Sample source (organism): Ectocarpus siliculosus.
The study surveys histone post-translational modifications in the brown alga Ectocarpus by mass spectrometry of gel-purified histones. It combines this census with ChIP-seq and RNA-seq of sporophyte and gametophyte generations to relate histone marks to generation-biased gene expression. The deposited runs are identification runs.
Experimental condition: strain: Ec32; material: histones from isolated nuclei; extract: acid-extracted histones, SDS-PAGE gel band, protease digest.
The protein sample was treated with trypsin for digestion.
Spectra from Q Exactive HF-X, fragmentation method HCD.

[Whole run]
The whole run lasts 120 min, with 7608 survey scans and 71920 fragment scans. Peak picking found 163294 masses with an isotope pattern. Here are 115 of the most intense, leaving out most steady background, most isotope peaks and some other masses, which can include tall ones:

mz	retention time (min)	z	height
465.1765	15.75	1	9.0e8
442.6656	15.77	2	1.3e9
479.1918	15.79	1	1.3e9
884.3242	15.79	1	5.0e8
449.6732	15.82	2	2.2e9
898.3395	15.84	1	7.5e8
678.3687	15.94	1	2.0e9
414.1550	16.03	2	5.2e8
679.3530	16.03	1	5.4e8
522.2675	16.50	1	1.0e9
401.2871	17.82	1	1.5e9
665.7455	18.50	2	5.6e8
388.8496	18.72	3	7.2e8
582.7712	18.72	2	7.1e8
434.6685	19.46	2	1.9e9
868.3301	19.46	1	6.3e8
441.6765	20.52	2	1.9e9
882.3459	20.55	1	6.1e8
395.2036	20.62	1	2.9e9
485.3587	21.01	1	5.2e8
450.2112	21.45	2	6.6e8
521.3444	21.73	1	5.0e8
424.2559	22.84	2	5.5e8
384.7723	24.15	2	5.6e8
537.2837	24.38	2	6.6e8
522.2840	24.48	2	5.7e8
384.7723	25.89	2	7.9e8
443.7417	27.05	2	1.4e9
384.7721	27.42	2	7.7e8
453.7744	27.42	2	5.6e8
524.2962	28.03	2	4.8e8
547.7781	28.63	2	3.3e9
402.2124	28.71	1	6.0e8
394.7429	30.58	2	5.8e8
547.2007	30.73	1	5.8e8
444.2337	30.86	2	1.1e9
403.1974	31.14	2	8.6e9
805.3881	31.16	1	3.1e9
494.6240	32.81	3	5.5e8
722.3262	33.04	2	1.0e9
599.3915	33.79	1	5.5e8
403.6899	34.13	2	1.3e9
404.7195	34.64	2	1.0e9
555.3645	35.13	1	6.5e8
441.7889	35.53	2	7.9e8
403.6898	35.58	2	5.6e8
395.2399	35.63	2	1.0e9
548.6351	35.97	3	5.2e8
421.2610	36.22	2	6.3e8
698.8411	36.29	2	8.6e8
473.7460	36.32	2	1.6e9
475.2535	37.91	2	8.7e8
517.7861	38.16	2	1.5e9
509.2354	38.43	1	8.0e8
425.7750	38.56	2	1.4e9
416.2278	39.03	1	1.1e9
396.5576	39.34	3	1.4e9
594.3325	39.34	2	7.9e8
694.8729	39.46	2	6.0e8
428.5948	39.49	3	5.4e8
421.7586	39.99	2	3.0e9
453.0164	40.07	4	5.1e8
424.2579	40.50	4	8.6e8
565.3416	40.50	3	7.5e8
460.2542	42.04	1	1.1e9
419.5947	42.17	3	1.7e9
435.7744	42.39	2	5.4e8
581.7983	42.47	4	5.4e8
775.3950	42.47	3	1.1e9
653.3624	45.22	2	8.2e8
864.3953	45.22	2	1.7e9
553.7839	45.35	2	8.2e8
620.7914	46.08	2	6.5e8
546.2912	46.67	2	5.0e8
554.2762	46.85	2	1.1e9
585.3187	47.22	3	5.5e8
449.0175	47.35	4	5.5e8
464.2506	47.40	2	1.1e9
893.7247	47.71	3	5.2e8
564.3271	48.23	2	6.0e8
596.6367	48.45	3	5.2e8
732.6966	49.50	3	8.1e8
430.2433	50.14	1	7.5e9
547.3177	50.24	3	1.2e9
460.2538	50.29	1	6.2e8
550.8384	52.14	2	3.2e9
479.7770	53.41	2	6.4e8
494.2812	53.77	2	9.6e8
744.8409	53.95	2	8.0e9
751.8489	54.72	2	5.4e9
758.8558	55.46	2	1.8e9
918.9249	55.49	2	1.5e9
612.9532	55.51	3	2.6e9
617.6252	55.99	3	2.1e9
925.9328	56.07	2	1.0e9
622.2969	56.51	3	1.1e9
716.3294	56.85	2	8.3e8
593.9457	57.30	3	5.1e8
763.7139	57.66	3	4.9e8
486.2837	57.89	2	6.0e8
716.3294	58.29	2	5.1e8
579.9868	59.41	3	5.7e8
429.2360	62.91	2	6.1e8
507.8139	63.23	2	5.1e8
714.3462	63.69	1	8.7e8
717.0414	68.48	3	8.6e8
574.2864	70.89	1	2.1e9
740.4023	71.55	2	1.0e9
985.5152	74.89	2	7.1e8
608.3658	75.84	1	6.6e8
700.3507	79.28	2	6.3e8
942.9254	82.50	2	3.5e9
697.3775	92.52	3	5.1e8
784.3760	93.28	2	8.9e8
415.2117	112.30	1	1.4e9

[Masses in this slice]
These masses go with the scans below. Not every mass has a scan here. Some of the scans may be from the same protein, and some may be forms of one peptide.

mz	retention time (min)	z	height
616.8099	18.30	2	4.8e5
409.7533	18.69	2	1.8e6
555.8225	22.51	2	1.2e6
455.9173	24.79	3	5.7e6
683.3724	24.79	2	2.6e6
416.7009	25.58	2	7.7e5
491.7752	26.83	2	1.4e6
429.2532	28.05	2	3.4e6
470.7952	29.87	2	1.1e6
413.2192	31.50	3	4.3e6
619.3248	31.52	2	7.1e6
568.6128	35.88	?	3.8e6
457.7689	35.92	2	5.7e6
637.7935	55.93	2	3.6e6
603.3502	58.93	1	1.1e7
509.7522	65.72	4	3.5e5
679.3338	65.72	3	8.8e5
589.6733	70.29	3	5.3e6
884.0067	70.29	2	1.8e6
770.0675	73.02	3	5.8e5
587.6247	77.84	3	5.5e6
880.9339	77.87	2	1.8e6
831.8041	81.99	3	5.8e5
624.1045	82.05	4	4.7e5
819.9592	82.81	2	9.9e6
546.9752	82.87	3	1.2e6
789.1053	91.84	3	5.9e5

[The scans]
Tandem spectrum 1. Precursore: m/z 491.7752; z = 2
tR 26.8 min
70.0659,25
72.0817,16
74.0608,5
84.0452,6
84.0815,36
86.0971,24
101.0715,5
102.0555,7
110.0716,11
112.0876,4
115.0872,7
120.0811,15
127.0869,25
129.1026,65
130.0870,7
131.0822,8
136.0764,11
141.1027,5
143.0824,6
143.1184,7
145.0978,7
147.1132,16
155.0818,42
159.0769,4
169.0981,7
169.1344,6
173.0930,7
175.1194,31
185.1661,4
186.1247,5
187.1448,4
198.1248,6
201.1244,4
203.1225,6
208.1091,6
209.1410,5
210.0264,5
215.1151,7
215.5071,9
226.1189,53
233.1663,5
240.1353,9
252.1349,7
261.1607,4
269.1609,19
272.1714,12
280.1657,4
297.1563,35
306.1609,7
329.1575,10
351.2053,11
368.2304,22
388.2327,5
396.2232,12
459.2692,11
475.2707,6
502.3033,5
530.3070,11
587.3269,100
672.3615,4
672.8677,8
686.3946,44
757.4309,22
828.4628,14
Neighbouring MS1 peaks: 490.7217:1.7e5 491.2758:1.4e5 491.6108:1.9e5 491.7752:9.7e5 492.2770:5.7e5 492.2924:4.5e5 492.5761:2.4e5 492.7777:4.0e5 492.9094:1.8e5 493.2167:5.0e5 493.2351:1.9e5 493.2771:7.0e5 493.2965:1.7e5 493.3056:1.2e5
Annotation:
y(1) +R	175.1194
y(4) +AAA	388.2327
y(5) +A	459.2692
y(6) +A	530.3070
y(7) +G	587.3269
y(8) +V	686.3946
y(9) +A	757.4309
y(10) +A	828.4628
b(2) +GP	155.0818
b(3) +A	226.1189
b(4) +A	297.1563
b(5) +V	396.2232
b(3)-18	208.1091
a(2)	127.0869
a(3)	198.1248
a(4)	269.1609
a(5)	368.2304
internal AA-28	115.0872
internal PA-28	141.1027
internal AA	143.0824
internal PA	169.0981
internal PAA	240.1353
immonium P	70.0659
immonium V	72.0817
immonium R-17	112.0876
Putative peptide: GPAAVGAAAAAR
Probability correct: 99%
Other candidates: none

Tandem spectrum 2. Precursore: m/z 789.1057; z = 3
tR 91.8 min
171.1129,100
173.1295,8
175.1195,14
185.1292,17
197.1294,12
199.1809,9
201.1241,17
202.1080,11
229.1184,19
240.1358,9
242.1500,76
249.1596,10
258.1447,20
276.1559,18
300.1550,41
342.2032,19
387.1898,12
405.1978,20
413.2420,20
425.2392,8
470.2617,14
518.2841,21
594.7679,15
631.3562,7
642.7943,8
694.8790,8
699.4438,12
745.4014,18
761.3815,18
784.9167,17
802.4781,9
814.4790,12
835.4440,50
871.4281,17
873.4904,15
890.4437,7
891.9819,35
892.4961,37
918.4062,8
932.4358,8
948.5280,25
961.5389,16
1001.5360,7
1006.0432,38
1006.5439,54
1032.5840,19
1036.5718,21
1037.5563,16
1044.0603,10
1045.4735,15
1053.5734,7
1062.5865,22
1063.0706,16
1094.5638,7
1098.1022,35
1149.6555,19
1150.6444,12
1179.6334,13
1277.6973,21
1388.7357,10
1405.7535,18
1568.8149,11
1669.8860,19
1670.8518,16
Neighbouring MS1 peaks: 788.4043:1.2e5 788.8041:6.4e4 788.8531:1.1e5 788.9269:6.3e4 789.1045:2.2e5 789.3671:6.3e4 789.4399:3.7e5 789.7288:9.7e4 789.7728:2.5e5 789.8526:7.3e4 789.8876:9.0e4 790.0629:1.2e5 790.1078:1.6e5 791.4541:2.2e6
Annotation:
y(2) +EK	276.1559
y(3) +E	405.1978
y(4) +L	518.2841
y(5) +I	631.3562
y(6) +N	745.4014
y(7) +K	873.4904
y(8) +Y	1036.5718
y(9) +L	1149.6555
y(10) +Q	1277.6973
y(11) +Q	1405.7535
y(12) +Y	1568.8149
y(12)(2+)	784.9167
y(13) +T	1669.8860
y(13)(2+)	835.4440
y(14)(2+) +L	891.9819
y(15)(2+) +L	948.5280
y(16)(2+) +D	1006.0432
y(17)(2+) +L	1062.5865
y(18)(2+) +A	1098.1022
b(2) +AV	171.1129
b(3) +A	242.1500
b(5) +LD	470.2617
y(2)-18	258.1447
y(3)-18	387.1898
y(11)-17	1388.7357
y(11)-17(2+)	694.8790
y(17)-18(2+)	1053.5734
internal AL	185.1292
internal LD-28	201.1241
internal LD	229.1184
internal ALD	300.1550
internal LDL	342.2032
internal ALDL	413.2420
y(16)(2+) isotope	1006.5439
Putative peptide: AVALDLLTYQQLYKNILEEK
Probability correct: 99%
Other candidates: none

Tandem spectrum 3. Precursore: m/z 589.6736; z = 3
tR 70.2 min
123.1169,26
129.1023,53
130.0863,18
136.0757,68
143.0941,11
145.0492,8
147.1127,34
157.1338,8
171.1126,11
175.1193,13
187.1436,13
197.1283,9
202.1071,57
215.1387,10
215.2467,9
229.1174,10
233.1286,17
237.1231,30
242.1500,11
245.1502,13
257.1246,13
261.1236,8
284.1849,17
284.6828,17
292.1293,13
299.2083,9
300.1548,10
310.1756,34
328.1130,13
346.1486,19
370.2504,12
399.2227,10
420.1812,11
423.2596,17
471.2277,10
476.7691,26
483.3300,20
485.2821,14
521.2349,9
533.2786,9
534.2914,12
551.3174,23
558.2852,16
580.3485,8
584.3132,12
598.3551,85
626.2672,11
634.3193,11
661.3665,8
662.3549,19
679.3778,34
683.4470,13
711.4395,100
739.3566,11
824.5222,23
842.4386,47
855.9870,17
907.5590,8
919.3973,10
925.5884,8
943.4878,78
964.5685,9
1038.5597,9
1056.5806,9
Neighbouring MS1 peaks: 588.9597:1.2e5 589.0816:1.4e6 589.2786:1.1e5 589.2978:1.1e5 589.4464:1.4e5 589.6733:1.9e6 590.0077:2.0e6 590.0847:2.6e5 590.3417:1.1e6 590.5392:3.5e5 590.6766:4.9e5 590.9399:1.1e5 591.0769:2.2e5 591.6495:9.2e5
Annotation:
y(1) +K	147.1127
y(2) +Y	310.1756
y(3) +L	423.2596
y(4) +Q	551.3174
y(5) +Q	679.3778
y(6) +Y	842.4386
y(7) +T	943.4878
y(8) +L	1056.5806
b(3) +KAV	299.2083
b(5) +AL	483.3300
b(6) +D	598.3551
b(7) +L	711.4395
b(8) +L	824.5222
y(1)-18	129.1023
y(1)-17	130.0863
y(4)-17	534.2914
y(5)-17	662.3549
y(8)-18	1038.5597
b(6)-18	580.3485
b(9)-18	907.5590
a(7)	683.4470
internal AV	171.1126
internal LT-28	187.1436
internal LT-18	197.1283
internal LT	215.1387
internal LD	229.1174
internal QL	242.1500
internal QQ	257.1246
internal YQ	292.1293
internal ALD	300.1548
internal VALD	399.2227
internal TYQQ	521.2349
immonium Y	136.0757
Putative peptide: KAVALDLLTYQQLYK
Probability correct: 99%
Other candidates: none

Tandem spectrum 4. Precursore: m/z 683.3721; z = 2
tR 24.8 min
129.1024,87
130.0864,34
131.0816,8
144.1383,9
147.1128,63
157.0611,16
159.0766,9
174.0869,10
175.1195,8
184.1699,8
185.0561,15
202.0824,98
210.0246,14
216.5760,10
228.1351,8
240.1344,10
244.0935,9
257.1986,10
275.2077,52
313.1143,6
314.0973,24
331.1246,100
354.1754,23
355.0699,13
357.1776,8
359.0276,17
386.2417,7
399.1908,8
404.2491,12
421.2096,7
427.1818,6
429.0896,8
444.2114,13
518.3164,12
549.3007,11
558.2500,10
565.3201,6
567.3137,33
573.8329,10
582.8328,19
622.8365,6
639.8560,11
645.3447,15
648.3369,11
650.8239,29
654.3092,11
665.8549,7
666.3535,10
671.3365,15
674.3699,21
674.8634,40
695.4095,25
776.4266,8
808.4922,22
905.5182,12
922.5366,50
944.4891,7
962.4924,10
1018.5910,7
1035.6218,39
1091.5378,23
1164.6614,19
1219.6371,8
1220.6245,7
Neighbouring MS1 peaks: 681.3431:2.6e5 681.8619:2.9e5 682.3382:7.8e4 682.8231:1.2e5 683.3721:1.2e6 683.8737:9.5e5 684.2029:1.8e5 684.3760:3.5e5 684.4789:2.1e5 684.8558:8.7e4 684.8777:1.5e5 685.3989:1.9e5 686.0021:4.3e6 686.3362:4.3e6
Annotation:
y(1) +K	147.1128
y(2) +K	275.2077
y(3) +E	404.2491
y(4) +Y	567.3137
y(5) +K	695.4095
y(6) +L	808.4922
y(7) +N	922.5366
y(8) +L	1035.6218
y(8)(2+)	518.3164
y(9) +E	1164.6614
y(9)(2+)	582.8328
y(10)(2+) +N	639.8560
b(2) +SN	202.0824
b(3) +E	331.1246
b(4) +L	444.2114
b(5) +N	558.2500
b(6) +L	671.3365
b(8) +KY	962.4924
b(9) +E	1091.5378
b(10) +K	1219.6371
y(1)-18	129.1024
y(1)-17	130.0864
y(2)-18	257.1986
y(3)-18	386.2417
y(4)-18	549.3007
y(8)-17	1018.5910
y(9)-18(2+)	573.8329
b(2)-17	185.0561
b(3)-18	313.1143
b(3)-17	314.0973
b(4)-17	427.1818
b(6)-17	654.3092
b(8)-18	944.4891
a(2)	174.0869
prec-18(2+)	674.3699
prec-17(2+)	674.8634
internal LN	228.1351
internal NE	244.0935
internal NEL	357.1776
internal KYE	421.2096
Putative peptide: SNELNLKYEKK
Probability correct: 99%
Other candidates: none

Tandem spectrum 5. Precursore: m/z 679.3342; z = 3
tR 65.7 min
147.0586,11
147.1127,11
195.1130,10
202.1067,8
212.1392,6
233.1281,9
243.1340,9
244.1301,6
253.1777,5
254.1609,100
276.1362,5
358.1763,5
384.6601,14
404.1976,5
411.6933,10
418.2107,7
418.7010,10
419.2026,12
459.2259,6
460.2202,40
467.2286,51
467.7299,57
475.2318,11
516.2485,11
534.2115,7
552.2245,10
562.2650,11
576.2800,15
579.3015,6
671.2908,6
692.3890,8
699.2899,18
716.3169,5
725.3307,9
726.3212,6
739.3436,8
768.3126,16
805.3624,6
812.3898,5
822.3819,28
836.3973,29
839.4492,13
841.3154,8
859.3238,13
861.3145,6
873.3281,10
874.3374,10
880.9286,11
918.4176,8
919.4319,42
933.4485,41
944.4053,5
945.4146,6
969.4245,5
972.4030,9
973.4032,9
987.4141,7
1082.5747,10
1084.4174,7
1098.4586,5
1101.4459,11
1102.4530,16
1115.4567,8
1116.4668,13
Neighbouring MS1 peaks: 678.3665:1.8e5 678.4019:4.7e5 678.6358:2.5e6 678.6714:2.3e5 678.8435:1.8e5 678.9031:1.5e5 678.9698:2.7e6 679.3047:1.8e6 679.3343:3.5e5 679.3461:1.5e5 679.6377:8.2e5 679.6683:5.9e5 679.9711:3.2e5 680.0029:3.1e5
Annotation:
y(1) +K	147.1127
y(5)	579.3015
y(6) +L	692.3890
y(7) +F	839.4492
y(9) +DK	1082.5747
y(15)(2+)	880.9286
b(2) +M(ox)K	276.1362
y(5)-17	562.2650
b(2)-64	212.1392
Putative peptide: M(ox)KSSEDFIDKFLTETTK
Probability correct: 90%
Other candidates: none

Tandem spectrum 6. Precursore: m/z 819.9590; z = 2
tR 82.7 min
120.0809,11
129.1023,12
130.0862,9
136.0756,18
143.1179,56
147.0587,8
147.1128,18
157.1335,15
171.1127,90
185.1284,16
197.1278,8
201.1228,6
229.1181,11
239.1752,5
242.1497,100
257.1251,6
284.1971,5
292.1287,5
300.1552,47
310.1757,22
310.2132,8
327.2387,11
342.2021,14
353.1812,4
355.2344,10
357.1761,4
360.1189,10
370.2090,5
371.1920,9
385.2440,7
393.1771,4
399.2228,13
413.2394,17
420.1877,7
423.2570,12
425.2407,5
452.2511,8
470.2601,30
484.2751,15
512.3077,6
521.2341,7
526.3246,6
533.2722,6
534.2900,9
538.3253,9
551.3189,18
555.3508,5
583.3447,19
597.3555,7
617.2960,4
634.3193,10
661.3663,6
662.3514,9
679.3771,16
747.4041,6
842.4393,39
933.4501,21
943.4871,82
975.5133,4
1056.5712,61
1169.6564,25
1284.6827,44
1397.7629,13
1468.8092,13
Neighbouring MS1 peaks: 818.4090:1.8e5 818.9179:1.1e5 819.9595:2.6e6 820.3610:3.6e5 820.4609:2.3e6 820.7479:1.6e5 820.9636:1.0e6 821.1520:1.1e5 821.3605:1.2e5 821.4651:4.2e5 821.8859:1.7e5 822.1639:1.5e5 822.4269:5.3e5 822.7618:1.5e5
Against scan 3, the neutral mass is about 128.10 Da lighter. Recurring here: scan 3's y(1), y(2), y(3), y(4), y(5), y(6), y(7) and y(8). Shifted by that mass: that scan's b(3) to 171.1127 (b(2) here), b(5) to 355.2344 (b(4) here), b(6) to 470.2601 (b(5) here), b(7) to 583.3447 (b(6) here).
Annotation:
y(1) +K	147.1128
y(2) +Y	310.1757
y(3) +L	423.2570
y(4) +Q	551.3189
y(5) +Q	679.3771
y(6) +Y	842.4393
y(7) +T	943.4871
y(8) +L	1056.5712
y(9) +L	1169.6564
y(10) +D	1284.6827
y(11) +L	1397.7629
y(12) +A	1468.8092
b(2) +AV	171.1127
b(3) +A	242.1497
b(4) +L	355.2344
b(5) +D	470.2601
b(6) +L	583.3447
y(1)-18	129.1023
y(1)-17	130.0862
y(4)-17	534.2900
y(5)-17	662.3514
b(5)-18	452.2511
a(2)	143.1179
a(4)	327.2387
a(6)	555.3508
internal AL-28	157.1335
internal AL	185.1284
internal LD-28	201.1228
internal LD	229.1181
internal QQ	257.1251
internal VAL	284.1971
internal YQ	292.1287
internal ALD	300.1552
internal LDL	342.2021
internal QQL	370.2090
internal TYQ	393.1771
internal VALD	399.2228
internal ALDL	413.2394
internal YQQ	420.1877
internal TYQQ	521.2341
internal YQQL	533.2722
immonium Y	136.0756
Putative peptide: AVALDLLTYQQLYK
Probability correct: 99%
Other candidates: none

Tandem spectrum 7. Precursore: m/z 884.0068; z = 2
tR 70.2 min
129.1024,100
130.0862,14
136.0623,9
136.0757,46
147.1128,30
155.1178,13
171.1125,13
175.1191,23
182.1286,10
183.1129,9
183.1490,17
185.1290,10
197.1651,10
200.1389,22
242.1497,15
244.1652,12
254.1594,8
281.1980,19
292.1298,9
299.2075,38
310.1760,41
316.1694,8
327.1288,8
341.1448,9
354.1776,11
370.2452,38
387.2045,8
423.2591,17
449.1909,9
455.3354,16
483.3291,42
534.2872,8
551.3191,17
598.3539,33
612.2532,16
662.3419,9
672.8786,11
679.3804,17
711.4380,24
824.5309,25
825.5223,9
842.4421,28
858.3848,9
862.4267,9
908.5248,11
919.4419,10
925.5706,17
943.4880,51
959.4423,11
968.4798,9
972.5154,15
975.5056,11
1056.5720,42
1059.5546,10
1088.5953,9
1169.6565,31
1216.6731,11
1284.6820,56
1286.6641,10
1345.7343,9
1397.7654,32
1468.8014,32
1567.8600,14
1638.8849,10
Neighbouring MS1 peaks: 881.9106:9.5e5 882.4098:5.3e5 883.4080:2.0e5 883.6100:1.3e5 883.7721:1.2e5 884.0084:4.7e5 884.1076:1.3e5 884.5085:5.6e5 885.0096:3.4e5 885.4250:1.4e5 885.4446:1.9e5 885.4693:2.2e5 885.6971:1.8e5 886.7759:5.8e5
Same neutral mass as scan 3, in a different charge state and at about the same time. Shared peaks include scan 3's y(1), y(2), y(3), y(4), y(5), y(6), y(7) and y(8).
Annotation:
y(1) +K	147.1128
y(2) +Y	310.1760
y(3) +L	423.2591
y(4) +Q	551.3191
y(5) +Q	679.3804
y(6) +Y	842.4421
y(7) +T	943.4880
y(8) +L	1056.5720
y(9) +L	1169.6565
y(10) +D	1284.6820
y(11) +L	1397.7654
y(12) +A	1468.8014
y(13) +V	1567.8600
b(2) +KA	200.1389
b(3) +V	299.2075
b(4) +A	370.2452
b(5) +L	483.3291
b(6) +D	598.3539
b(7) +L	711.4380
b(8) +L	824.5309
b(9) +T	925.5706
b(12)(2+) +YQQ	672.8786
y(1)-18	129.1024
y(1)-17	130.0862
y(4)-17	534.2872
b(2)-18	182.1286
b(2)-17	183.1129
b(3)-18	281.1980
a(5)	455.3354
internal AV	171.1125
internal AL	185.1290
internal QL	242.1497
internal YQ	292.1298
immonium Y	136.0757
Putative peptide: KAVALDLLTYQQLYK
Probability correct: 99%
Other candidates: none

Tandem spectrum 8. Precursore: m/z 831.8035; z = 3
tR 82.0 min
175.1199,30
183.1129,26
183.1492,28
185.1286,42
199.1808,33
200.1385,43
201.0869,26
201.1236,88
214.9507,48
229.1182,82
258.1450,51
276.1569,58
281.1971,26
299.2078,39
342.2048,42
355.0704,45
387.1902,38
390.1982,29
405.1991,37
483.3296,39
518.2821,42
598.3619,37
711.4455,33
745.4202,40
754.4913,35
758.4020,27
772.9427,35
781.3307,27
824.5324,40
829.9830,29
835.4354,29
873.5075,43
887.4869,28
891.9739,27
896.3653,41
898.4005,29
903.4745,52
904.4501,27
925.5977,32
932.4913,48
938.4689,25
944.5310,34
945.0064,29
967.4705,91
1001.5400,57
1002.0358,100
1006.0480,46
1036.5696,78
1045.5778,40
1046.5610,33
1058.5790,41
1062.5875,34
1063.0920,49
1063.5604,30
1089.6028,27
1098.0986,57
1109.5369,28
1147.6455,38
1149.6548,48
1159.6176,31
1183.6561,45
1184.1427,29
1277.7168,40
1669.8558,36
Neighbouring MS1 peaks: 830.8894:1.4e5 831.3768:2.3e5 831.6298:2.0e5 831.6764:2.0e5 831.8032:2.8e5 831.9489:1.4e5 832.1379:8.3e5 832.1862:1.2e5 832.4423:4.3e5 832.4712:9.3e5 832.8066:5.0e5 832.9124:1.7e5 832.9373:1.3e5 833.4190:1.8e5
Compared with scan 2, this peptide measures about 128.09 Da heavier. The peaks in common include scan 2's y(9), y(10), y(13), y(13)(2+), y(14)(2+), y(16)(2+), y(17)(2+) and y(18)(2+). Shifted by that mass: scan 2's b(2) to 299.2078 (b(3) here), b(5) to 598.3619 (b(6) here).
Annotation:
y(2) +EK	276.1569
y(3) +E	405.1991
y(4) +L	518.2821
y(6) +NI	745.4202
y(7) +K	873.5075
y(8) +Y	1036.5696
y(9) +L	1149.6548
y(10) +Q	1277.7168
y(13) +TYQ	1669.8558
y(13)(2+)	835.4354
y(14)(2+) +L	891.9739
y(16)(2+) +DL	1006.0480
y(17)(2+) +L	1062.5875
y(18)(2+) +A	1098.0986
y(19)(2+) +V	1147.6455
b(2) +KA	200.1385
b(3) +V	299.2078
b(5) +AL	483.3296
b(6) +D	598.3619
b(7) +L	711.4455
b(8) +L	824.5324
y(2)-18	258.1450
y(3)-18	387.1902
y(18)-17(2+)	1089.6028
b(2)-17	183.1129
b(3)-18	281.1971
internal AL	185.1286
internal LD-28	201.1236
internal LD	229.1182
internal LDL	342.2048
y(17)(2+) isotope	1063.0920
Putative peptide: KAVALDLLTYQQLYKNILEEK
Probability correct: 98%
Other candidates: none

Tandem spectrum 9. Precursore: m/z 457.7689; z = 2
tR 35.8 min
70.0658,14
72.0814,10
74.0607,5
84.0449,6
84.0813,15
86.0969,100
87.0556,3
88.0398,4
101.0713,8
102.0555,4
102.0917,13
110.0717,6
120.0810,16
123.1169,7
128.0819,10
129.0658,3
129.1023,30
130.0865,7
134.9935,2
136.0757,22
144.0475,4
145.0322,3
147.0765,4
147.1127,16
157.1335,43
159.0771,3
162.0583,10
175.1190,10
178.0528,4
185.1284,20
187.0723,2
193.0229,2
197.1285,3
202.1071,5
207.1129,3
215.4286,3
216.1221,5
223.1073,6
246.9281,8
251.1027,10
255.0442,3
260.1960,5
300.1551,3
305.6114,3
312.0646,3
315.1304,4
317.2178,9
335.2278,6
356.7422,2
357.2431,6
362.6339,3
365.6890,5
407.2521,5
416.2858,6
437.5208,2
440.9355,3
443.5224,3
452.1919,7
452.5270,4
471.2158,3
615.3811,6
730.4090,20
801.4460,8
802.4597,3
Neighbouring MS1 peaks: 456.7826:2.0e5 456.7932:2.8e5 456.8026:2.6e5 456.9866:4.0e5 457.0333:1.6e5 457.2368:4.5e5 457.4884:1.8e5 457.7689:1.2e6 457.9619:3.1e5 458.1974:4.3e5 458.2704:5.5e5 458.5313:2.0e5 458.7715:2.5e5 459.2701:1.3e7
Annotation:
y(1) +K	147.1127
y(2) +L	260.1960
y(3) +G	317.2178
y(4) +V	416.2858
y(6) +AQ	615.3811
y(7) +D	730.4090
y(8) +A	801.4460
b(2) +LA	185.1284
b(3) +D	300.1551
y(1)-18	129.1023
y(1)-17	130.0865
a(2)	157.1335
internal AD-28	159.0771
internal AD	187.0723
internal DAQ	315.1304
immonium V	72.0814
immonium Q-17	84.0449
immonium K-17	84.0813
immonium L/I	86.0969
immonium D	88.0398
immonium Q	101.0713
Putative peptide: LADAQVGLK
Probability correct: 99%
Other candidates: none

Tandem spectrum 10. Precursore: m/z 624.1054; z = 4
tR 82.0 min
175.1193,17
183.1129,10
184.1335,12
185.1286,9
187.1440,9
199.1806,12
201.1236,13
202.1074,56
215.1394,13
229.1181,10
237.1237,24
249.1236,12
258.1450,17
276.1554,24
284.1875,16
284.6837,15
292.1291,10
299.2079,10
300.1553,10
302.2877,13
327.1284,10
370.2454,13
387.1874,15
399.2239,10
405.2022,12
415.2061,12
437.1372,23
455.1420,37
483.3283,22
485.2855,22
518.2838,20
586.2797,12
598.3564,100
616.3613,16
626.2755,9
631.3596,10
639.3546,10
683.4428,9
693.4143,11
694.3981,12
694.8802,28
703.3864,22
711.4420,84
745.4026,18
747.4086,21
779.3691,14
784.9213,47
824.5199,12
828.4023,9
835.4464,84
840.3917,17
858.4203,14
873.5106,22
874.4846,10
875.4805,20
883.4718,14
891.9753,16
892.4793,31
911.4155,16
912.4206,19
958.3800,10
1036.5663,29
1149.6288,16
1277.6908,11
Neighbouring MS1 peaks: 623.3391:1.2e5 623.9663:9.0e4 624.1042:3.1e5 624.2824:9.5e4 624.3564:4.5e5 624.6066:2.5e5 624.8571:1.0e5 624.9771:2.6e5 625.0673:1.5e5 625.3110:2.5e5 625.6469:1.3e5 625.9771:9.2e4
Same neutral mass as scan 8, at another charge and at about the same time. Recurring here: that scan's y(3), y(4), y(6), y(7), y(8), y(10), y(13)(2+) and y(14)(2+).
Annotation:
y(2) +EK	276.1554
y(3) +E	405.2022
y(4) +L	518.2838
y(5) +I	631.3596
y(6) +N	745.4026
y(7) +K	873.5106
y(8) +Y	1036.5663
y(9) +L	1149.6288
y(10) +Q	1277.6908
y(10)(2+)	639.3546
y(11)(2+) +Q	703.3864
y(12)(2+) +Y	784.9213
y(13)(2+) +T	835.4464
y(14)(2+) +L	891.9753
b(3) +KAV	299.2079
b(4) +A	370.2454
b(5) +L	483.3283
b(6) +D	598.3564
b(7) +L	711.4420
b(8) +L	824.5199
y(2)-18	258.1450
y(3)-18	387.1874
y(11)-17(2+)	694.8802
y(14)-17(2+)	883.4718
b(2)-17	183.1129
a(7)	683.4428
internal AL	185.1286
internal LT-28	187.1440
internal LD-28	201.1236
internal LT	215.1394
internal LD	229.1181
internal YQ	292.1291
internal ALD	300.1553
internal VALD	399.2239
y(14)(2+) isotope	892.4793
Putative peptide: KAVALDLLTYQQLYKNILEEK
Probability correct: 99%
Other candidates: none

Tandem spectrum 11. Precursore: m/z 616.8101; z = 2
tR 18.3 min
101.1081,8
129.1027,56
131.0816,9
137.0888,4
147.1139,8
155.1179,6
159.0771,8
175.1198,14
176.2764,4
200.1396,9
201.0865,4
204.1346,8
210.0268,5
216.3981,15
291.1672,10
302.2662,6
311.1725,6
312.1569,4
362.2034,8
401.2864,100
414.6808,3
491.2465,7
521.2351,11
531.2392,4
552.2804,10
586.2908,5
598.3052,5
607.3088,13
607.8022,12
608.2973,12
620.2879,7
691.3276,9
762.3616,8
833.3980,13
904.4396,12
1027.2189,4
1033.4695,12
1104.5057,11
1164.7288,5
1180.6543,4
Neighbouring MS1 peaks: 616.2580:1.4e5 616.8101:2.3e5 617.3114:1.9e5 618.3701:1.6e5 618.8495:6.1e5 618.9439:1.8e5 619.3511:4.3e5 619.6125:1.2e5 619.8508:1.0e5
Annotation:
y(1) +K	147.1139
y(2) +G	204.1346
y(3) +S	291.1672
y(4) +A	362.2034
y(5) +E	491.2465
y(6) +E	620.2879
y(7) +A	691.3276
y(8) +A	762.3616
y(9) +A	833.3980
y(10) +A	904.4396
y(11) +E	1033.4695
y(12) +A	1104.5057
b(2) +KA	200.1396
y(1)-18	129.1027
b(3)-18	311.1725
b(3)-17	312.1569
a(1)	101.1081
prec-18(2+)	607.8022
prec-17(2+)	608.2973
Putative peptide: KAEAAAAEEASGK
Probability correct: 99%
Other candidates: none

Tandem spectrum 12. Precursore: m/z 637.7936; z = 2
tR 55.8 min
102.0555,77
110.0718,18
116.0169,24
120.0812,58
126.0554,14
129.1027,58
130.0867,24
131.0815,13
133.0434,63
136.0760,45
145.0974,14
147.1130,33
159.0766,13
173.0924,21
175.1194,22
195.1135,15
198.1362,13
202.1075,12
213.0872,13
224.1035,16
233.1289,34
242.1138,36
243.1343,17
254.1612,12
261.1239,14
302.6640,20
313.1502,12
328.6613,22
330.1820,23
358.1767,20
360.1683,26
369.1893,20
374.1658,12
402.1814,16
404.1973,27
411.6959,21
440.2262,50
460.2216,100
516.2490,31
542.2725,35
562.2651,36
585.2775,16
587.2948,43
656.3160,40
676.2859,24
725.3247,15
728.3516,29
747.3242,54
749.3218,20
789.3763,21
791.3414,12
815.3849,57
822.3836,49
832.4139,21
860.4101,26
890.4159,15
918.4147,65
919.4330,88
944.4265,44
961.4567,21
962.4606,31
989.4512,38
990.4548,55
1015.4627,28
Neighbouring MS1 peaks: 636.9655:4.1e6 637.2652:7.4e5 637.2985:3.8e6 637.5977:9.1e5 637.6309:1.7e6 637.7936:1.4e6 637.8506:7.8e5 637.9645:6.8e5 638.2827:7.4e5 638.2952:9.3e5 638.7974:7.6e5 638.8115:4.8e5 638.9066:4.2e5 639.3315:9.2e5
Annotation:
y(1) +R	175.1194
y(4) +GYF	542.2725
y(5) +W	728.3516
y(6) +S	815.3849
y(7) +E	944.4265
y(8) +A	1015.4627
b(2) +GT	159.0766
b(3)-18	242.1138
b(4)-18	313.1502
a(2)	131.0815
immonium E	102.0555
immonium F	120.0812
immonium Y	136.0760
Putative peptide: GTTAESWGYFR
Probability correct: 99%
Other candidates: none

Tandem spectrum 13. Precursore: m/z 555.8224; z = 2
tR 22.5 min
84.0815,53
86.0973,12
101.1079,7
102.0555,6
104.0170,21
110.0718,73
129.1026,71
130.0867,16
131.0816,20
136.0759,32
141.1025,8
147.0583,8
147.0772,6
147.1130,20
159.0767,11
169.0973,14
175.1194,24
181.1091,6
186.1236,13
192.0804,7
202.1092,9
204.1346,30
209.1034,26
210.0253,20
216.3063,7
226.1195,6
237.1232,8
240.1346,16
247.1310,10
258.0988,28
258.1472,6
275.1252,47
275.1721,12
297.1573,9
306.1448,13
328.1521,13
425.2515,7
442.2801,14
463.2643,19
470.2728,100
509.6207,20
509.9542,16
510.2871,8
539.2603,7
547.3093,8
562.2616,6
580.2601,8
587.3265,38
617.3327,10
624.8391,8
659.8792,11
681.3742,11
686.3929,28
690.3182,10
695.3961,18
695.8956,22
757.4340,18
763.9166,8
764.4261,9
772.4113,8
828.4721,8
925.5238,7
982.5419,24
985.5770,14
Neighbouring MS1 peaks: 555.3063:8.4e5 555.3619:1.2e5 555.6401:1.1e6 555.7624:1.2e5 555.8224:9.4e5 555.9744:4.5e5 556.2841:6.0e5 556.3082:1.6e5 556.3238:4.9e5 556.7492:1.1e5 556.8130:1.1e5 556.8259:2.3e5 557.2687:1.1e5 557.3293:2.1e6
Compared with scan 1, the neutral mass is about 128.09 Da heavier. Shared peaks include that scan's y(1), y(7), y(8), y(9) and y(10). Shifted by that mass: scan 1's b(4) to 425.2515 (b(5) here).
Annotation:
y(1) +R	175.1194
y(7)	587.3265
y(8) +V	686.3929
y(9) +A	757.4340
y(10) +A	828.4721
y(11) +P	925.5238
y(11)(2+)	463.2643
y(12) +G	982.5419
b(2) +KG	186.1236
b(5) +PAA	425.2515
b(2)-17	169.0973
a(1)	101.1079
prec-17(2+)	547.3093
immonium K-17	84.0815
Putative peptide: KGPAAVGAAAAAR
Probability correct: 99%
Other candidates: none

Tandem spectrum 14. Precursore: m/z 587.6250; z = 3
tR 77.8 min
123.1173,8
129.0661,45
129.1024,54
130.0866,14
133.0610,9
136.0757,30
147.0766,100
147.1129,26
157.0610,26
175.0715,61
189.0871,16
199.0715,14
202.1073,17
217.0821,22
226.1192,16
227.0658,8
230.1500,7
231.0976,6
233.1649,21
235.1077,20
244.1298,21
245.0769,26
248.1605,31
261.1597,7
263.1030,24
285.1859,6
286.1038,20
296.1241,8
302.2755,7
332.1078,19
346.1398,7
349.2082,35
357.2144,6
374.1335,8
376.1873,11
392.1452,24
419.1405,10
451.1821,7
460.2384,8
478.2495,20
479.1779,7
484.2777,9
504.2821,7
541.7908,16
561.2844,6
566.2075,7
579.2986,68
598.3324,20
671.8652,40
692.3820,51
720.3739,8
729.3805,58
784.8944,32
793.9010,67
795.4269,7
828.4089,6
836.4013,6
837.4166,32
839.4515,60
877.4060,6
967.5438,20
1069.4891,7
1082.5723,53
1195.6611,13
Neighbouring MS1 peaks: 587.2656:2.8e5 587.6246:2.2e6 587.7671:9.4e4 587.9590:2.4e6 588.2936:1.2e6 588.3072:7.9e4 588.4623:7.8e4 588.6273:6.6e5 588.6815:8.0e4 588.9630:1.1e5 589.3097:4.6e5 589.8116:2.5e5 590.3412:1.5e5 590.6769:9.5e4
Compared with scan 5, the neutral mass is about 275.13 Da lighter. Shared peaks include scan 5's y(1), y(5), y(6), y(7) and y(9).
Annotation:
y(1) +K	147.1129
y(2) +T	248.1605
y(3) +T	349.2082
y(4) +E	478.2495
y(5) +T	579.2986
y(6) +L	692.3820
y(7) +F	839.4515
y(8) +K	967.5438
y(8)(2+)	484.2777
y(9) +D	1082.5723
y(9)(2+)	541.7908
y(10) +I	1195.6611
y(10)(2+)	598.3324
y(11)(2+) +F	671.8652
y(12)(2+) +D	729.3805
y(13)(2+) +E	793.9010
y(14)(2+) +S	837.4166
b(2) +SS	175.0715
b(4) +ED	419.1405
b(5) +F	566.2075
b(9)	1069.4891
y(1)-18	129.1024
y(1)-17	130.0866
y(2)-18	230.1500
y(4)-18	460.2384
y(5)-18	561.2844
y(12)-18(2+)	720.3739
y(13)-18(2+)	784.8944
y(14)-18(2+)	828.4089
b(2)-18	157.0610
b(3)-18	286.1038
a(2)	147.0766
internal SE-28	189.0871
internal SE-18	199.0715
internal SE	217.0821
internal ED-18	227.0658
internal TE	231.0976
internal FI-28	233.1649
internal DF-28	235.1077
internal DK	244.1298
internal ED	245.0769
internal FI	261.1597
internal DF	263.1030
internal SED	332.1078
internal IDK	357.2144
internal EDF-18	374.1335
internal DFI	376.1873
internal EDF	392.1452
internal SEDF	479.1779
internal FIDK	504.2821
Putative peptide: SSEDFIDKFLTETTK
Probability correct: 99%
Other candidates: none

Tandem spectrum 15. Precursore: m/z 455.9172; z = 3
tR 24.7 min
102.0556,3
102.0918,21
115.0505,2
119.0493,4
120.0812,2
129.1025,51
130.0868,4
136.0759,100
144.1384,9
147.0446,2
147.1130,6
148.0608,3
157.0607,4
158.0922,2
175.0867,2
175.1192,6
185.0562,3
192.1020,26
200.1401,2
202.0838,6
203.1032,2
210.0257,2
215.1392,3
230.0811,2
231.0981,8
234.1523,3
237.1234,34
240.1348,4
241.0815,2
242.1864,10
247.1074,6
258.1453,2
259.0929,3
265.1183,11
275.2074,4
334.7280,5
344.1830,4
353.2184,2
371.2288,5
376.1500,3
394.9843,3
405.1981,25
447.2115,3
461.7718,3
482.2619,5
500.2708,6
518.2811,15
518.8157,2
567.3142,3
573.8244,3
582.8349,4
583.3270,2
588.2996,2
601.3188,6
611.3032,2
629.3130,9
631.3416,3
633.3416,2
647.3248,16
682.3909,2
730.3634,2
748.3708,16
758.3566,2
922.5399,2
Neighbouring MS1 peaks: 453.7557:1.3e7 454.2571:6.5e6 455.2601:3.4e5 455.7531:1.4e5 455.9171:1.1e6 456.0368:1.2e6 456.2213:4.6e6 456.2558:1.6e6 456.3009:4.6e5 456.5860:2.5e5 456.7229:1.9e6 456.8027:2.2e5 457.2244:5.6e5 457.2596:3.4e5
The same neutral mass as scan 4, in a different charge state and at about the same time. Recurring here: scan 4's b(2), y(1), y(2), y(4), y(7) and y(9)(2+).
Annotation:
y(1) +K	147.1130
y(2) +K	275.2074
y(4) +YE	567.3142
y(7) +NLK	922.5399
y(7)(2+)	461.7718
y(9)(2+) +EL	582.8349
b(2) +SN	202.0838
y(1)-18	129.1025
y(1)-17	130.0868
y(9)-18(2+)	573.8244
y(10)-17(2+)	631.3416
b(2)-17	185.0562
b(10)-18(2+)	601.3188
immonium E	102.0556
immonium Y	136.0759
Putative peptide: SNELNLKYEKK
Probability correct: 99%
Other candidates: none

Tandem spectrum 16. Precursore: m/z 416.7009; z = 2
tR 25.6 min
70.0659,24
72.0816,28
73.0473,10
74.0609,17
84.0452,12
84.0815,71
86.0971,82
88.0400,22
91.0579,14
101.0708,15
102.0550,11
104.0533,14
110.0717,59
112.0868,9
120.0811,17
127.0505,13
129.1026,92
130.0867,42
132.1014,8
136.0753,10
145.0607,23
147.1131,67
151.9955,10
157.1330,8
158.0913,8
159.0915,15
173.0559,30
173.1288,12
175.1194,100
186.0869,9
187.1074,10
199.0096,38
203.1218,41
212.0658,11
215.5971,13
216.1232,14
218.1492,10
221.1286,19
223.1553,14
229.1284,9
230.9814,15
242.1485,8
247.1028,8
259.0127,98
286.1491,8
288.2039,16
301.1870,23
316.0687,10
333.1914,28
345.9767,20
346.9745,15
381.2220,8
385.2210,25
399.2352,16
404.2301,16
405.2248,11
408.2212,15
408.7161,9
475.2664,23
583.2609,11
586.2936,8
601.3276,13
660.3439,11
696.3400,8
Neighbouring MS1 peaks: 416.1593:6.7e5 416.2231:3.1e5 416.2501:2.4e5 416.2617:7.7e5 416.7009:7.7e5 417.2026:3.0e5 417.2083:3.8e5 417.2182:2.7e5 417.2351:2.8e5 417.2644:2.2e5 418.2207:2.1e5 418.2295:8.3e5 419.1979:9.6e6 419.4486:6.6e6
Annotation:
y(1) +K	147.1131
y(2) +W	333.1914
y(3) +A	404.2301
y(4) +A	475.2664
y(6) +GQ	660.3439
b(2) +DG	173.0559
y(1)-18	129.1026
y(1)-17	130.0867
y(5)-17	586.2936
b(3)-18	212.0658
a(1)	88.0400
a(2)	145.0607
immonium Q-17	84.0452
immonium K-17	84.0815
immonium Q	101.0708
immonium W	159.0915
Putative peptide: DGGQAAWK
Probability correct: 99%
Other candidates: none

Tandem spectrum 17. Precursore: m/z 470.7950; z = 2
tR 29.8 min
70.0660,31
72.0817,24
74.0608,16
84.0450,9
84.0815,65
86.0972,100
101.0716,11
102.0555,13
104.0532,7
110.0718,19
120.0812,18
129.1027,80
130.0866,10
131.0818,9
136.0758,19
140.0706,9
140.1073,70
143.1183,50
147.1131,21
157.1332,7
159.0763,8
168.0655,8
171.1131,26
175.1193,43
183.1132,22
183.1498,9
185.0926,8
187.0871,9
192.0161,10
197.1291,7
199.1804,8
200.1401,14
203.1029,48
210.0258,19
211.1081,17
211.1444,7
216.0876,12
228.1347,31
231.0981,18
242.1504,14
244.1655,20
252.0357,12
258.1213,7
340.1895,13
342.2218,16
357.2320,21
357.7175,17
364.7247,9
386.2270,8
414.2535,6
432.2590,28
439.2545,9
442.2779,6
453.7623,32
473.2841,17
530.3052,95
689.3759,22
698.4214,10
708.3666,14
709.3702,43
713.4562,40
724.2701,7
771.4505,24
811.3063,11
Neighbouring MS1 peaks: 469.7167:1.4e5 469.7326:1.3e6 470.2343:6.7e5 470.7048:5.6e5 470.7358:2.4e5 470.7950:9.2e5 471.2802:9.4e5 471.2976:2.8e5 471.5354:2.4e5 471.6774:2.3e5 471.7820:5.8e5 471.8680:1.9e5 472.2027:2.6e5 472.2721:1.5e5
Annotation:
y(1) +K	147.1131
y(6)	713.4562
y(6)(2+)	357.2320
y(7)(2+) +N	414.2535
b(2) +LN	228.1347
y(1)-18	129.1027
y(1)-17	130.0866
b(2)-17	211.1081
a(2)	200.1401
internal PLE	340.1895
internal PLEV	439.2545
immonium P	70.0660
immonium V	72.0817
immonium E-18	84.0450
immonium K-17	84.0815
immonium L/I	86.0972
immonium E	102.0555
Putative peptide: LNPLEVKK
Probability correct: 90%
Other candidates: none

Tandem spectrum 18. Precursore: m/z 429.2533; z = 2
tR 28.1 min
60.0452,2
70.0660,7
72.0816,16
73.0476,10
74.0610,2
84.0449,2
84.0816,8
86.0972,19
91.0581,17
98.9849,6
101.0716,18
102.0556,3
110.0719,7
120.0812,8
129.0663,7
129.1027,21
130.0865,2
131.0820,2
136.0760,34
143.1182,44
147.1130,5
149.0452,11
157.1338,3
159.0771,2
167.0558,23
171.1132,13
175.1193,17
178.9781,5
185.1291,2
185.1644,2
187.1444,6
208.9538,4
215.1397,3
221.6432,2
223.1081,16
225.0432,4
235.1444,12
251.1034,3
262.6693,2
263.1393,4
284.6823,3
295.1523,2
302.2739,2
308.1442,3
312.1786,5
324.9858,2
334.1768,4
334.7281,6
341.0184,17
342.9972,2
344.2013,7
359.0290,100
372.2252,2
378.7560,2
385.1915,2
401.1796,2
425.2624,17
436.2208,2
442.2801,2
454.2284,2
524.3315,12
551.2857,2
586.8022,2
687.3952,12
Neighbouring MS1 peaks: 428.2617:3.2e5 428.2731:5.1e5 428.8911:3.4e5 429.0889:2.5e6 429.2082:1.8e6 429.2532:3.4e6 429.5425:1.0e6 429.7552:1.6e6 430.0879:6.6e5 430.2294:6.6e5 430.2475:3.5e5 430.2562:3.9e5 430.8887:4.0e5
Annotation:
y(1) +R	175.1193
y(2) +H	312.1786
y(3) +L	425.2624
y(4) +V	524.3315
y(4)(2+)	262.6693
y(5) +Y	687.3952
y(5)(2+)	344.2013
b(2) +AV	171.1132
b(3) +Y	334.1768
y(2)-17	295.1523
a(2)	143.1182
immonium V	72.0816
immonium L/I	86.0972
immonium H	110.0719
immonium Y	136.0760
Putative peptide: AVYVLHR
Probability correct: 95%
Other candidates: none

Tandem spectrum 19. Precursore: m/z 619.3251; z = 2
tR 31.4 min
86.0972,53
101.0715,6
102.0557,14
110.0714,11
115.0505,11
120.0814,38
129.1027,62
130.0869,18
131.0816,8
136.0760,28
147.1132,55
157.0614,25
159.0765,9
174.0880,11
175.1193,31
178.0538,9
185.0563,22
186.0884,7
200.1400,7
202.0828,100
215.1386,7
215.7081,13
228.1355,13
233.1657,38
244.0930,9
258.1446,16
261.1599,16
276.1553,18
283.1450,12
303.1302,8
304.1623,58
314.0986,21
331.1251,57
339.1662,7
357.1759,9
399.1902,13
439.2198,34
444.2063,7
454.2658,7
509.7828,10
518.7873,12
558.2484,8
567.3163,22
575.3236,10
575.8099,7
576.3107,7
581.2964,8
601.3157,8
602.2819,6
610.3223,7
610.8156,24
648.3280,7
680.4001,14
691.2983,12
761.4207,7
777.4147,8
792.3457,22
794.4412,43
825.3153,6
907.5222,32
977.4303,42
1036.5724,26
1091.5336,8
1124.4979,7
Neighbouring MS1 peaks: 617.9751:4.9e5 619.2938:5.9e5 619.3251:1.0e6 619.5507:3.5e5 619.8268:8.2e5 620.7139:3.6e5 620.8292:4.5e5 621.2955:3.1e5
Against scan 4, the neutral mass is about 128.09 Da lighter. Recurring here: scan 4's b(2), b(3), b(4), b(5), b(9) and y(1). Shifted by that mass: scan 4's y(3) to 276.1553 (y(2) here), y(4) to 439.2198 (y(3) here), y(5) to 567.3163 (y(4) here), y(6) to 680.4001 (y(5) here), y(7) to 794.4412 (y(6) here).
Annotation:
y(1) +K	147.1132
y(2) +E	276.1553
y(3) +Y	439.2198
y(4) +K	567.3163
y(5) +L	680.4001
y(6) +N	794.4412
y(7) +L	907.5222
y(7)(2+)	454.2658
y(8) +E	1036.5724
y(8)(2+)	518.7873
y(9)(2+) +N	575.8099
b(2) +SN	202.0828
b(3) +E	331.1251
b(4) +L	444.2063
b(5) +N	558.2484
b(9)	1091.5336
y(1)-18	129.1027
y(1)-17	130.0869
y(2)-18	258.1446
y(6)-17	777.4147
y(8)-18(2+)	509.7828
b(2)-17	185.0563
b(3)-17	314.0986
a(2)	174.0880
a(3)	303.1302
prec-18(2+)	610.3223
prec-17(2+)	610.8156
internal LN-28	200.1400
internal LN	228.1355
internal NE	244.0930
internal NEL-18	339.1662
internal NEL	357.1759
immonium L/I	86.0972
immonium E	102.0557
immonium Y	136.0760
y(9)(2+) isotope	576.3107
Putative peptide: SNELNLKYEK
Probability correct: 99%
Other candidates: none

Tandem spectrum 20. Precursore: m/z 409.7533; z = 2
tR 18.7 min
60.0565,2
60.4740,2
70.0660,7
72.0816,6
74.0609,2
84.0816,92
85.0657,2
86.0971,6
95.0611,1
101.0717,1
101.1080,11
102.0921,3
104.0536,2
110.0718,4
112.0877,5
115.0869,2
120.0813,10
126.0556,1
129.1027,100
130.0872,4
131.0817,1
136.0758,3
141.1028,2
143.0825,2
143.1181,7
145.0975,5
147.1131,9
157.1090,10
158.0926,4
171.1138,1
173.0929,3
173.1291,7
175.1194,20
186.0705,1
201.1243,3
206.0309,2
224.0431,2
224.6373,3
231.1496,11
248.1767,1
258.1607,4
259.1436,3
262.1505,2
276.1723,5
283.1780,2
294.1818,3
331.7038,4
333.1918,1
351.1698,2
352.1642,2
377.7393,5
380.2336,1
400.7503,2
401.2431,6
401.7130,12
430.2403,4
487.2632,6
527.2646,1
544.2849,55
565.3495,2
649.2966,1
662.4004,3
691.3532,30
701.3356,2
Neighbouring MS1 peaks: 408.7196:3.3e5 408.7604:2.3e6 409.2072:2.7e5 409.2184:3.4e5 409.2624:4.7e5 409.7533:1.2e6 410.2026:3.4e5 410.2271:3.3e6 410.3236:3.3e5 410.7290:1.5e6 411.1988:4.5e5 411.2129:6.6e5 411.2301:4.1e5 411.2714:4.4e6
Annotation:
y(1) +R	175.1194
y(5)	565.3495
y(5)(2+)	283.1780
y(6) +P	662.4004
y(6)(2+)	331.7038
b(4)(2+)	224.6373
y(1)-18	157.1090
y(1)-17	158.0926
prec-18(2+)	400.7503
prec-17(2+)	401.2431
immonium P	70.0660
immonium V	72.0816
immonium R-17	112.0877
Putative peptide: RPPPPVR
Probability correct: 50%
Other candidates: none of these, 50%
Probably mixed in: KFGGPSAR (2+), giving b(2) 276.1723, b(3) 333.1918, y(4) 430.2403, y(5) 487.2632, y(6) 544.2849, y(7) 691.3532

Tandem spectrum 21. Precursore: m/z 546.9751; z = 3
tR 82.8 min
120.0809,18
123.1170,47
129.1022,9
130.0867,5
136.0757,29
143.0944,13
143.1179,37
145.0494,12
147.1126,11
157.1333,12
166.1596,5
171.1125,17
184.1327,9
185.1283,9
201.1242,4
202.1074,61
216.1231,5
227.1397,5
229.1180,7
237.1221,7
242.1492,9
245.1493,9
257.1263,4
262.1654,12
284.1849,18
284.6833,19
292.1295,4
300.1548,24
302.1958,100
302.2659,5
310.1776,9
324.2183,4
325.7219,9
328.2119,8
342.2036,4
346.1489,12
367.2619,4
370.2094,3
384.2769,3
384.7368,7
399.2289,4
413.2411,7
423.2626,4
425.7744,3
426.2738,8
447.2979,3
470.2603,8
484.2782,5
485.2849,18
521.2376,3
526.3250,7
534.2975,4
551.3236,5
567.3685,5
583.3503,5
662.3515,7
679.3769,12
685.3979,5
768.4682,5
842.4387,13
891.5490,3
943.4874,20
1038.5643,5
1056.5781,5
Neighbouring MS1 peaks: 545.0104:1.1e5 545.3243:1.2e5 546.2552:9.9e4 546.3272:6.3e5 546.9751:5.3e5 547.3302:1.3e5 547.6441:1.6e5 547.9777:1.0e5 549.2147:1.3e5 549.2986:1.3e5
Same neutral mass as scan 6, in a different charge state and at about the same time. Shared peaks include that scan's y(1), y(2), y(3), y(4), y(5), y(6), y(7) and y(8).
Annotation:
y(1) +K	147.1126
y(2) +Y	310.1776
y(3) +L	423.2626
y(4) +Q	551.3236
y(5) +Q	679.3769
y(6) +Y	842.4387
y(7) +T	943.4874
y(8) +L	1056.5781
b(2) +AV	171.1125
b(3) +A	242.1492
b(5) +LD	470.2603
b(6) +L	583.3503
y(1)-18	129.1022
y(1)-17	130.0867
y(4)-17	534.2975
y(5)-17	662.3515
y(8)-18	1038.5643
a(2)	143.1179
internal ALD	300.1548
internal LDL	342.2036
internal QQL	370.2094
internal ALDL	413.2411
internal TYQQ	521.2376
immonium Y	136.0757
Putative peptide: AVALDLLTYQQLYK
Probability correct: 99%
Other candidates: none

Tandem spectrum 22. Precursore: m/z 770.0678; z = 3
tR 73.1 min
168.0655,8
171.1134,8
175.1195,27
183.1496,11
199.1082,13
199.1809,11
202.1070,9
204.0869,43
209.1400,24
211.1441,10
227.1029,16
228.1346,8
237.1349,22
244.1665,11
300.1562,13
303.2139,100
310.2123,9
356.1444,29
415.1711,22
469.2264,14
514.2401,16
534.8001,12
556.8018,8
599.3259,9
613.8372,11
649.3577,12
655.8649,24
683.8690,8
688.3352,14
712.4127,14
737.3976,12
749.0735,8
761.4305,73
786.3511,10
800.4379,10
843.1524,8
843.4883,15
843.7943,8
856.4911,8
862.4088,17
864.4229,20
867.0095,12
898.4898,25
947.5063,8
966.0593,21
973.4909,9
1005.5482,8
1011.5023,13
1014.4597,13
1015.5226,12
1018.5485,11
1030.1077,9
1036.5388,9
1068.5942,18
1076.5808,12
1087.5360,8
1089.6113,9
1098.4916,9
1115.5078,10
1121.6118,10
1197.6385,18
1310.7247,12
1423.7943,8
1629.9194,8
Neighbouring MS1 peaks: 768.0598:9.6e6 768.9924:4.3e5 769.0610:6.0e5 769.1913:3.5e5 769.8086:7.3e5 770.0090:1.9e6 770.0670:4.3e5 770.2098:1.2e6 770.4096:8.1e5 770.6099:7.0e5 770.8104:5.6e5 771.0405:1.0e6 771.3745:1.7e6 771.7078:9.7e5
Annotation:
y(2) +PK	244.1665
y(7)	864.4229
y(8) +F	1011.5023
y(18)(2+)	1036.5388
b(2) +HV	237.1349
b(10)	1089.6113
b(11)(2+) +H	613.8372
b(12)(2+) +A	649.3577
y(7)-64	800.4379
y(8)-64	947.5063
a(2)	209.1400
Putative peptide: HVNLLLQAAEHAFPVYM(ox)NPK
Probability correct: 65%
Other candidates: none of these, 35%

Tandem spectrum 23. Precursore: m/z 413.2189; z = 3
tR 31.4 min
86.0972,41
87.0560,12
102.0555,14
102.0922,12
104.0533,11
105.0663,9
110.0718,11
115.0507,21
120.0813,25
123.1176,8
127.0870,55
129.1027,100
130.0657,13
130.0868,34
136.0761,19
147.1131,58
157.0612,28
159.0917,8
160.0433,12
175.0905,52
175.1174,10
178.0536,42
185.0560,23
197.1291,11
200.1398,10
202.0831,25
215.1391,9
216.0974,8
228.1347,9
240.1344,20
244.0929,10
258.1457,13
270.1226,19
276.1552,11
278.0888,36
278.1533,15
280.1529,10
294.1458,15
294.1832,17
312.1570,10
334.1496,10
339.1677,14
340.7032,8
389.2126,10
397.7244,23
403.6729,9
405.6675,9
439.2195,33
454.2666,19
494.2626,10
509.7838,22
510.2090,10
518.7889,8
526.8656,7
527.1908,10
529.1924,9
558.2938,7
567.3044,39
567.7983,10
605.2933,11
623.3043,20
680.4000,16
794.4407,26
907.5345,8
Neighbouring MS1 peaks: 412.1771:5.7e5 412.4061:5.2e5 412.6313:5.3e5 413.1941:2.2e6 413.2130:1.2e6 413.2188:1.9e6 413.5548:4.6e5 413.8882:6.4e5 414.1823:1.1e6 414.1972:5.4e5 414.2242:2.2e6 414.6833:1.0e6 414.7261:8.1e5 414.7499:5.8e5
The same neutral mass as scan 19, in a different charge state and at about the same time. Recurring here: that scan's y(1), y(2), y(3), y(5), y(6), y(7), y(7)(2+) and y(8)(2+).
Annotation:
y(1) +K	147.1131
y(2) +E	276.1552
y(3) +Y	439.2195
y(5) +LK	680.4000
y(5)(2+)	340.7032
y(6) +N	794.4407
y(6)(2+)	397.7244
y(7) +L	907.5345
y(7)(2+)	454.2666
y(8)(2+) +E	518.7889
b(2) +SN	202.0831
y(1)-18	129.1027
y(1)-17	130.0868
y(2)-18	258.1457
y(6)-17(2+)	389.2126
y(8)-18(2+)	509.7838
b(2)-17	185.0560
immonium L/I	86.0972
immonium N	87.0560
immonium E	102.0555
immonium Y	136.0761
Putative peptide: SNELNLKYEK
Probability correct: 99%
Other candidates: none

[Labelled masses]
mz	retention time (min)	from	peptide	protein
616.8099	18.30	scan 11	KAEAAAAEEASGK	Similar to PDGF associated protein (D7FHS2)
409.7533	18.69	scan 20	RPPPPVR (uncertain)	ENTH domain-containing protein (D8LGM3), if the peptide is right
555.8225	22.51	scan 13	KGPAAVGAAAAAR	ENTH domain-containing protein (D8LGM3)
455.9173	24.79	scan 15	SNELNLKYEKK	atpG
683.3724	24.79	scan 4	SNELNLKYEKK	atpG
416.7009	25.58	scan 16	DGGQAAWK	ENTH domain-containing protein (D8LGM3)
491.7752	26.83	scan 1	GPAAVGAAAAAR	ENTH domain-containing protein (D8LGM3)
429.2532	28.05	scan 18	AVYVLHR	ENTH domain-containing protein (D8LGM3)
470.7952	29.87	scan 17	LNPLEVKK	Similar to PDGF associated protein (D7FHS2)
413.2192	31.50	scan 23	SNELNLKYEK	atpG
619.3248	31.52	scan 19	SNELNLKYEK	atpG
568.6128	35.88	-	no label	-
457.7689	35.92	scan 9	LADAQVGLK	ENTH domain-containing protein (D8LGM3)
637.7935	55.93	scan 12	GTTAESWGYFR	ENTH domain-containing protein (D8LGM3)
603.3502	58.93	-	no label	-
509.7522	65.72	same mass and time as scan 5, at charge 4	M(ox)KSSEDFIDKFLTETTK	atpG
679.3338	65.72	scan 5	M(ox)KSSEDFIDKFLTETTK	atpG
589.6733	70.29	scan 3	KAVALDLLTYQQLYK	atpG
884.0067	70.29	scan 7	KAVALDLLTYQQLYK	atpG
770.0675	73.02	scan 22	HVNLLLQAAEHAFPVYM(ox)NPK (uncertain)	ENTH domain-containing protein (D8LGM3), if the peptide is right
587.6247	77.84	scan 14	SSEDFIDKFLTETTK	atpG
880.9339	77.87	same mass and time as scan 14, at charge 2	SSEDFIDKFLTETTK	atpG
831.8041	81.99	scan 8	KAVALDLLTYQQLYKNILEEK	atpG
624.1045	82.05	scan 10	KAVALDLLTYQQLYKNILEEK	atpG
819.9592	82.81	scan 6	AVALDLLTYQQLYK	atpG
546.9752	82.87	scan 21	AVALDLLTYQQLYK	atpG
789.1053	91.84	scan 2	AVALDLLTYQQLYKNILEEK	atpG

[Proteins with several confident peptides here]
- Scans 1, 9, 12, 13, 16 and 18: 6 peptides of ENTH domain-containing protein (Esi_0174_0027, D8LGM3). These scans cover residues 151-163, 270-278, 342-349, 375-381 and 385-395 of its 667 residues. Scans 20 and 22 may belong here too.
- Scans 2, 3, 4, 5, 6, 7, 8, 10, 14, 15, 19, 21 and 23: 8 peptides of ATP synthase subunit b, chloroplastic (atpG, D1J794). These scans cover residues 73-83 and 89-126 of its 157 residues.
- Scans 11 and 17: 2 peptides of Similar to PDGF associated protein (Esi_0110_0062, D7FHS2). These scans cover residues 92-104 and 123-130 of its 167 residues.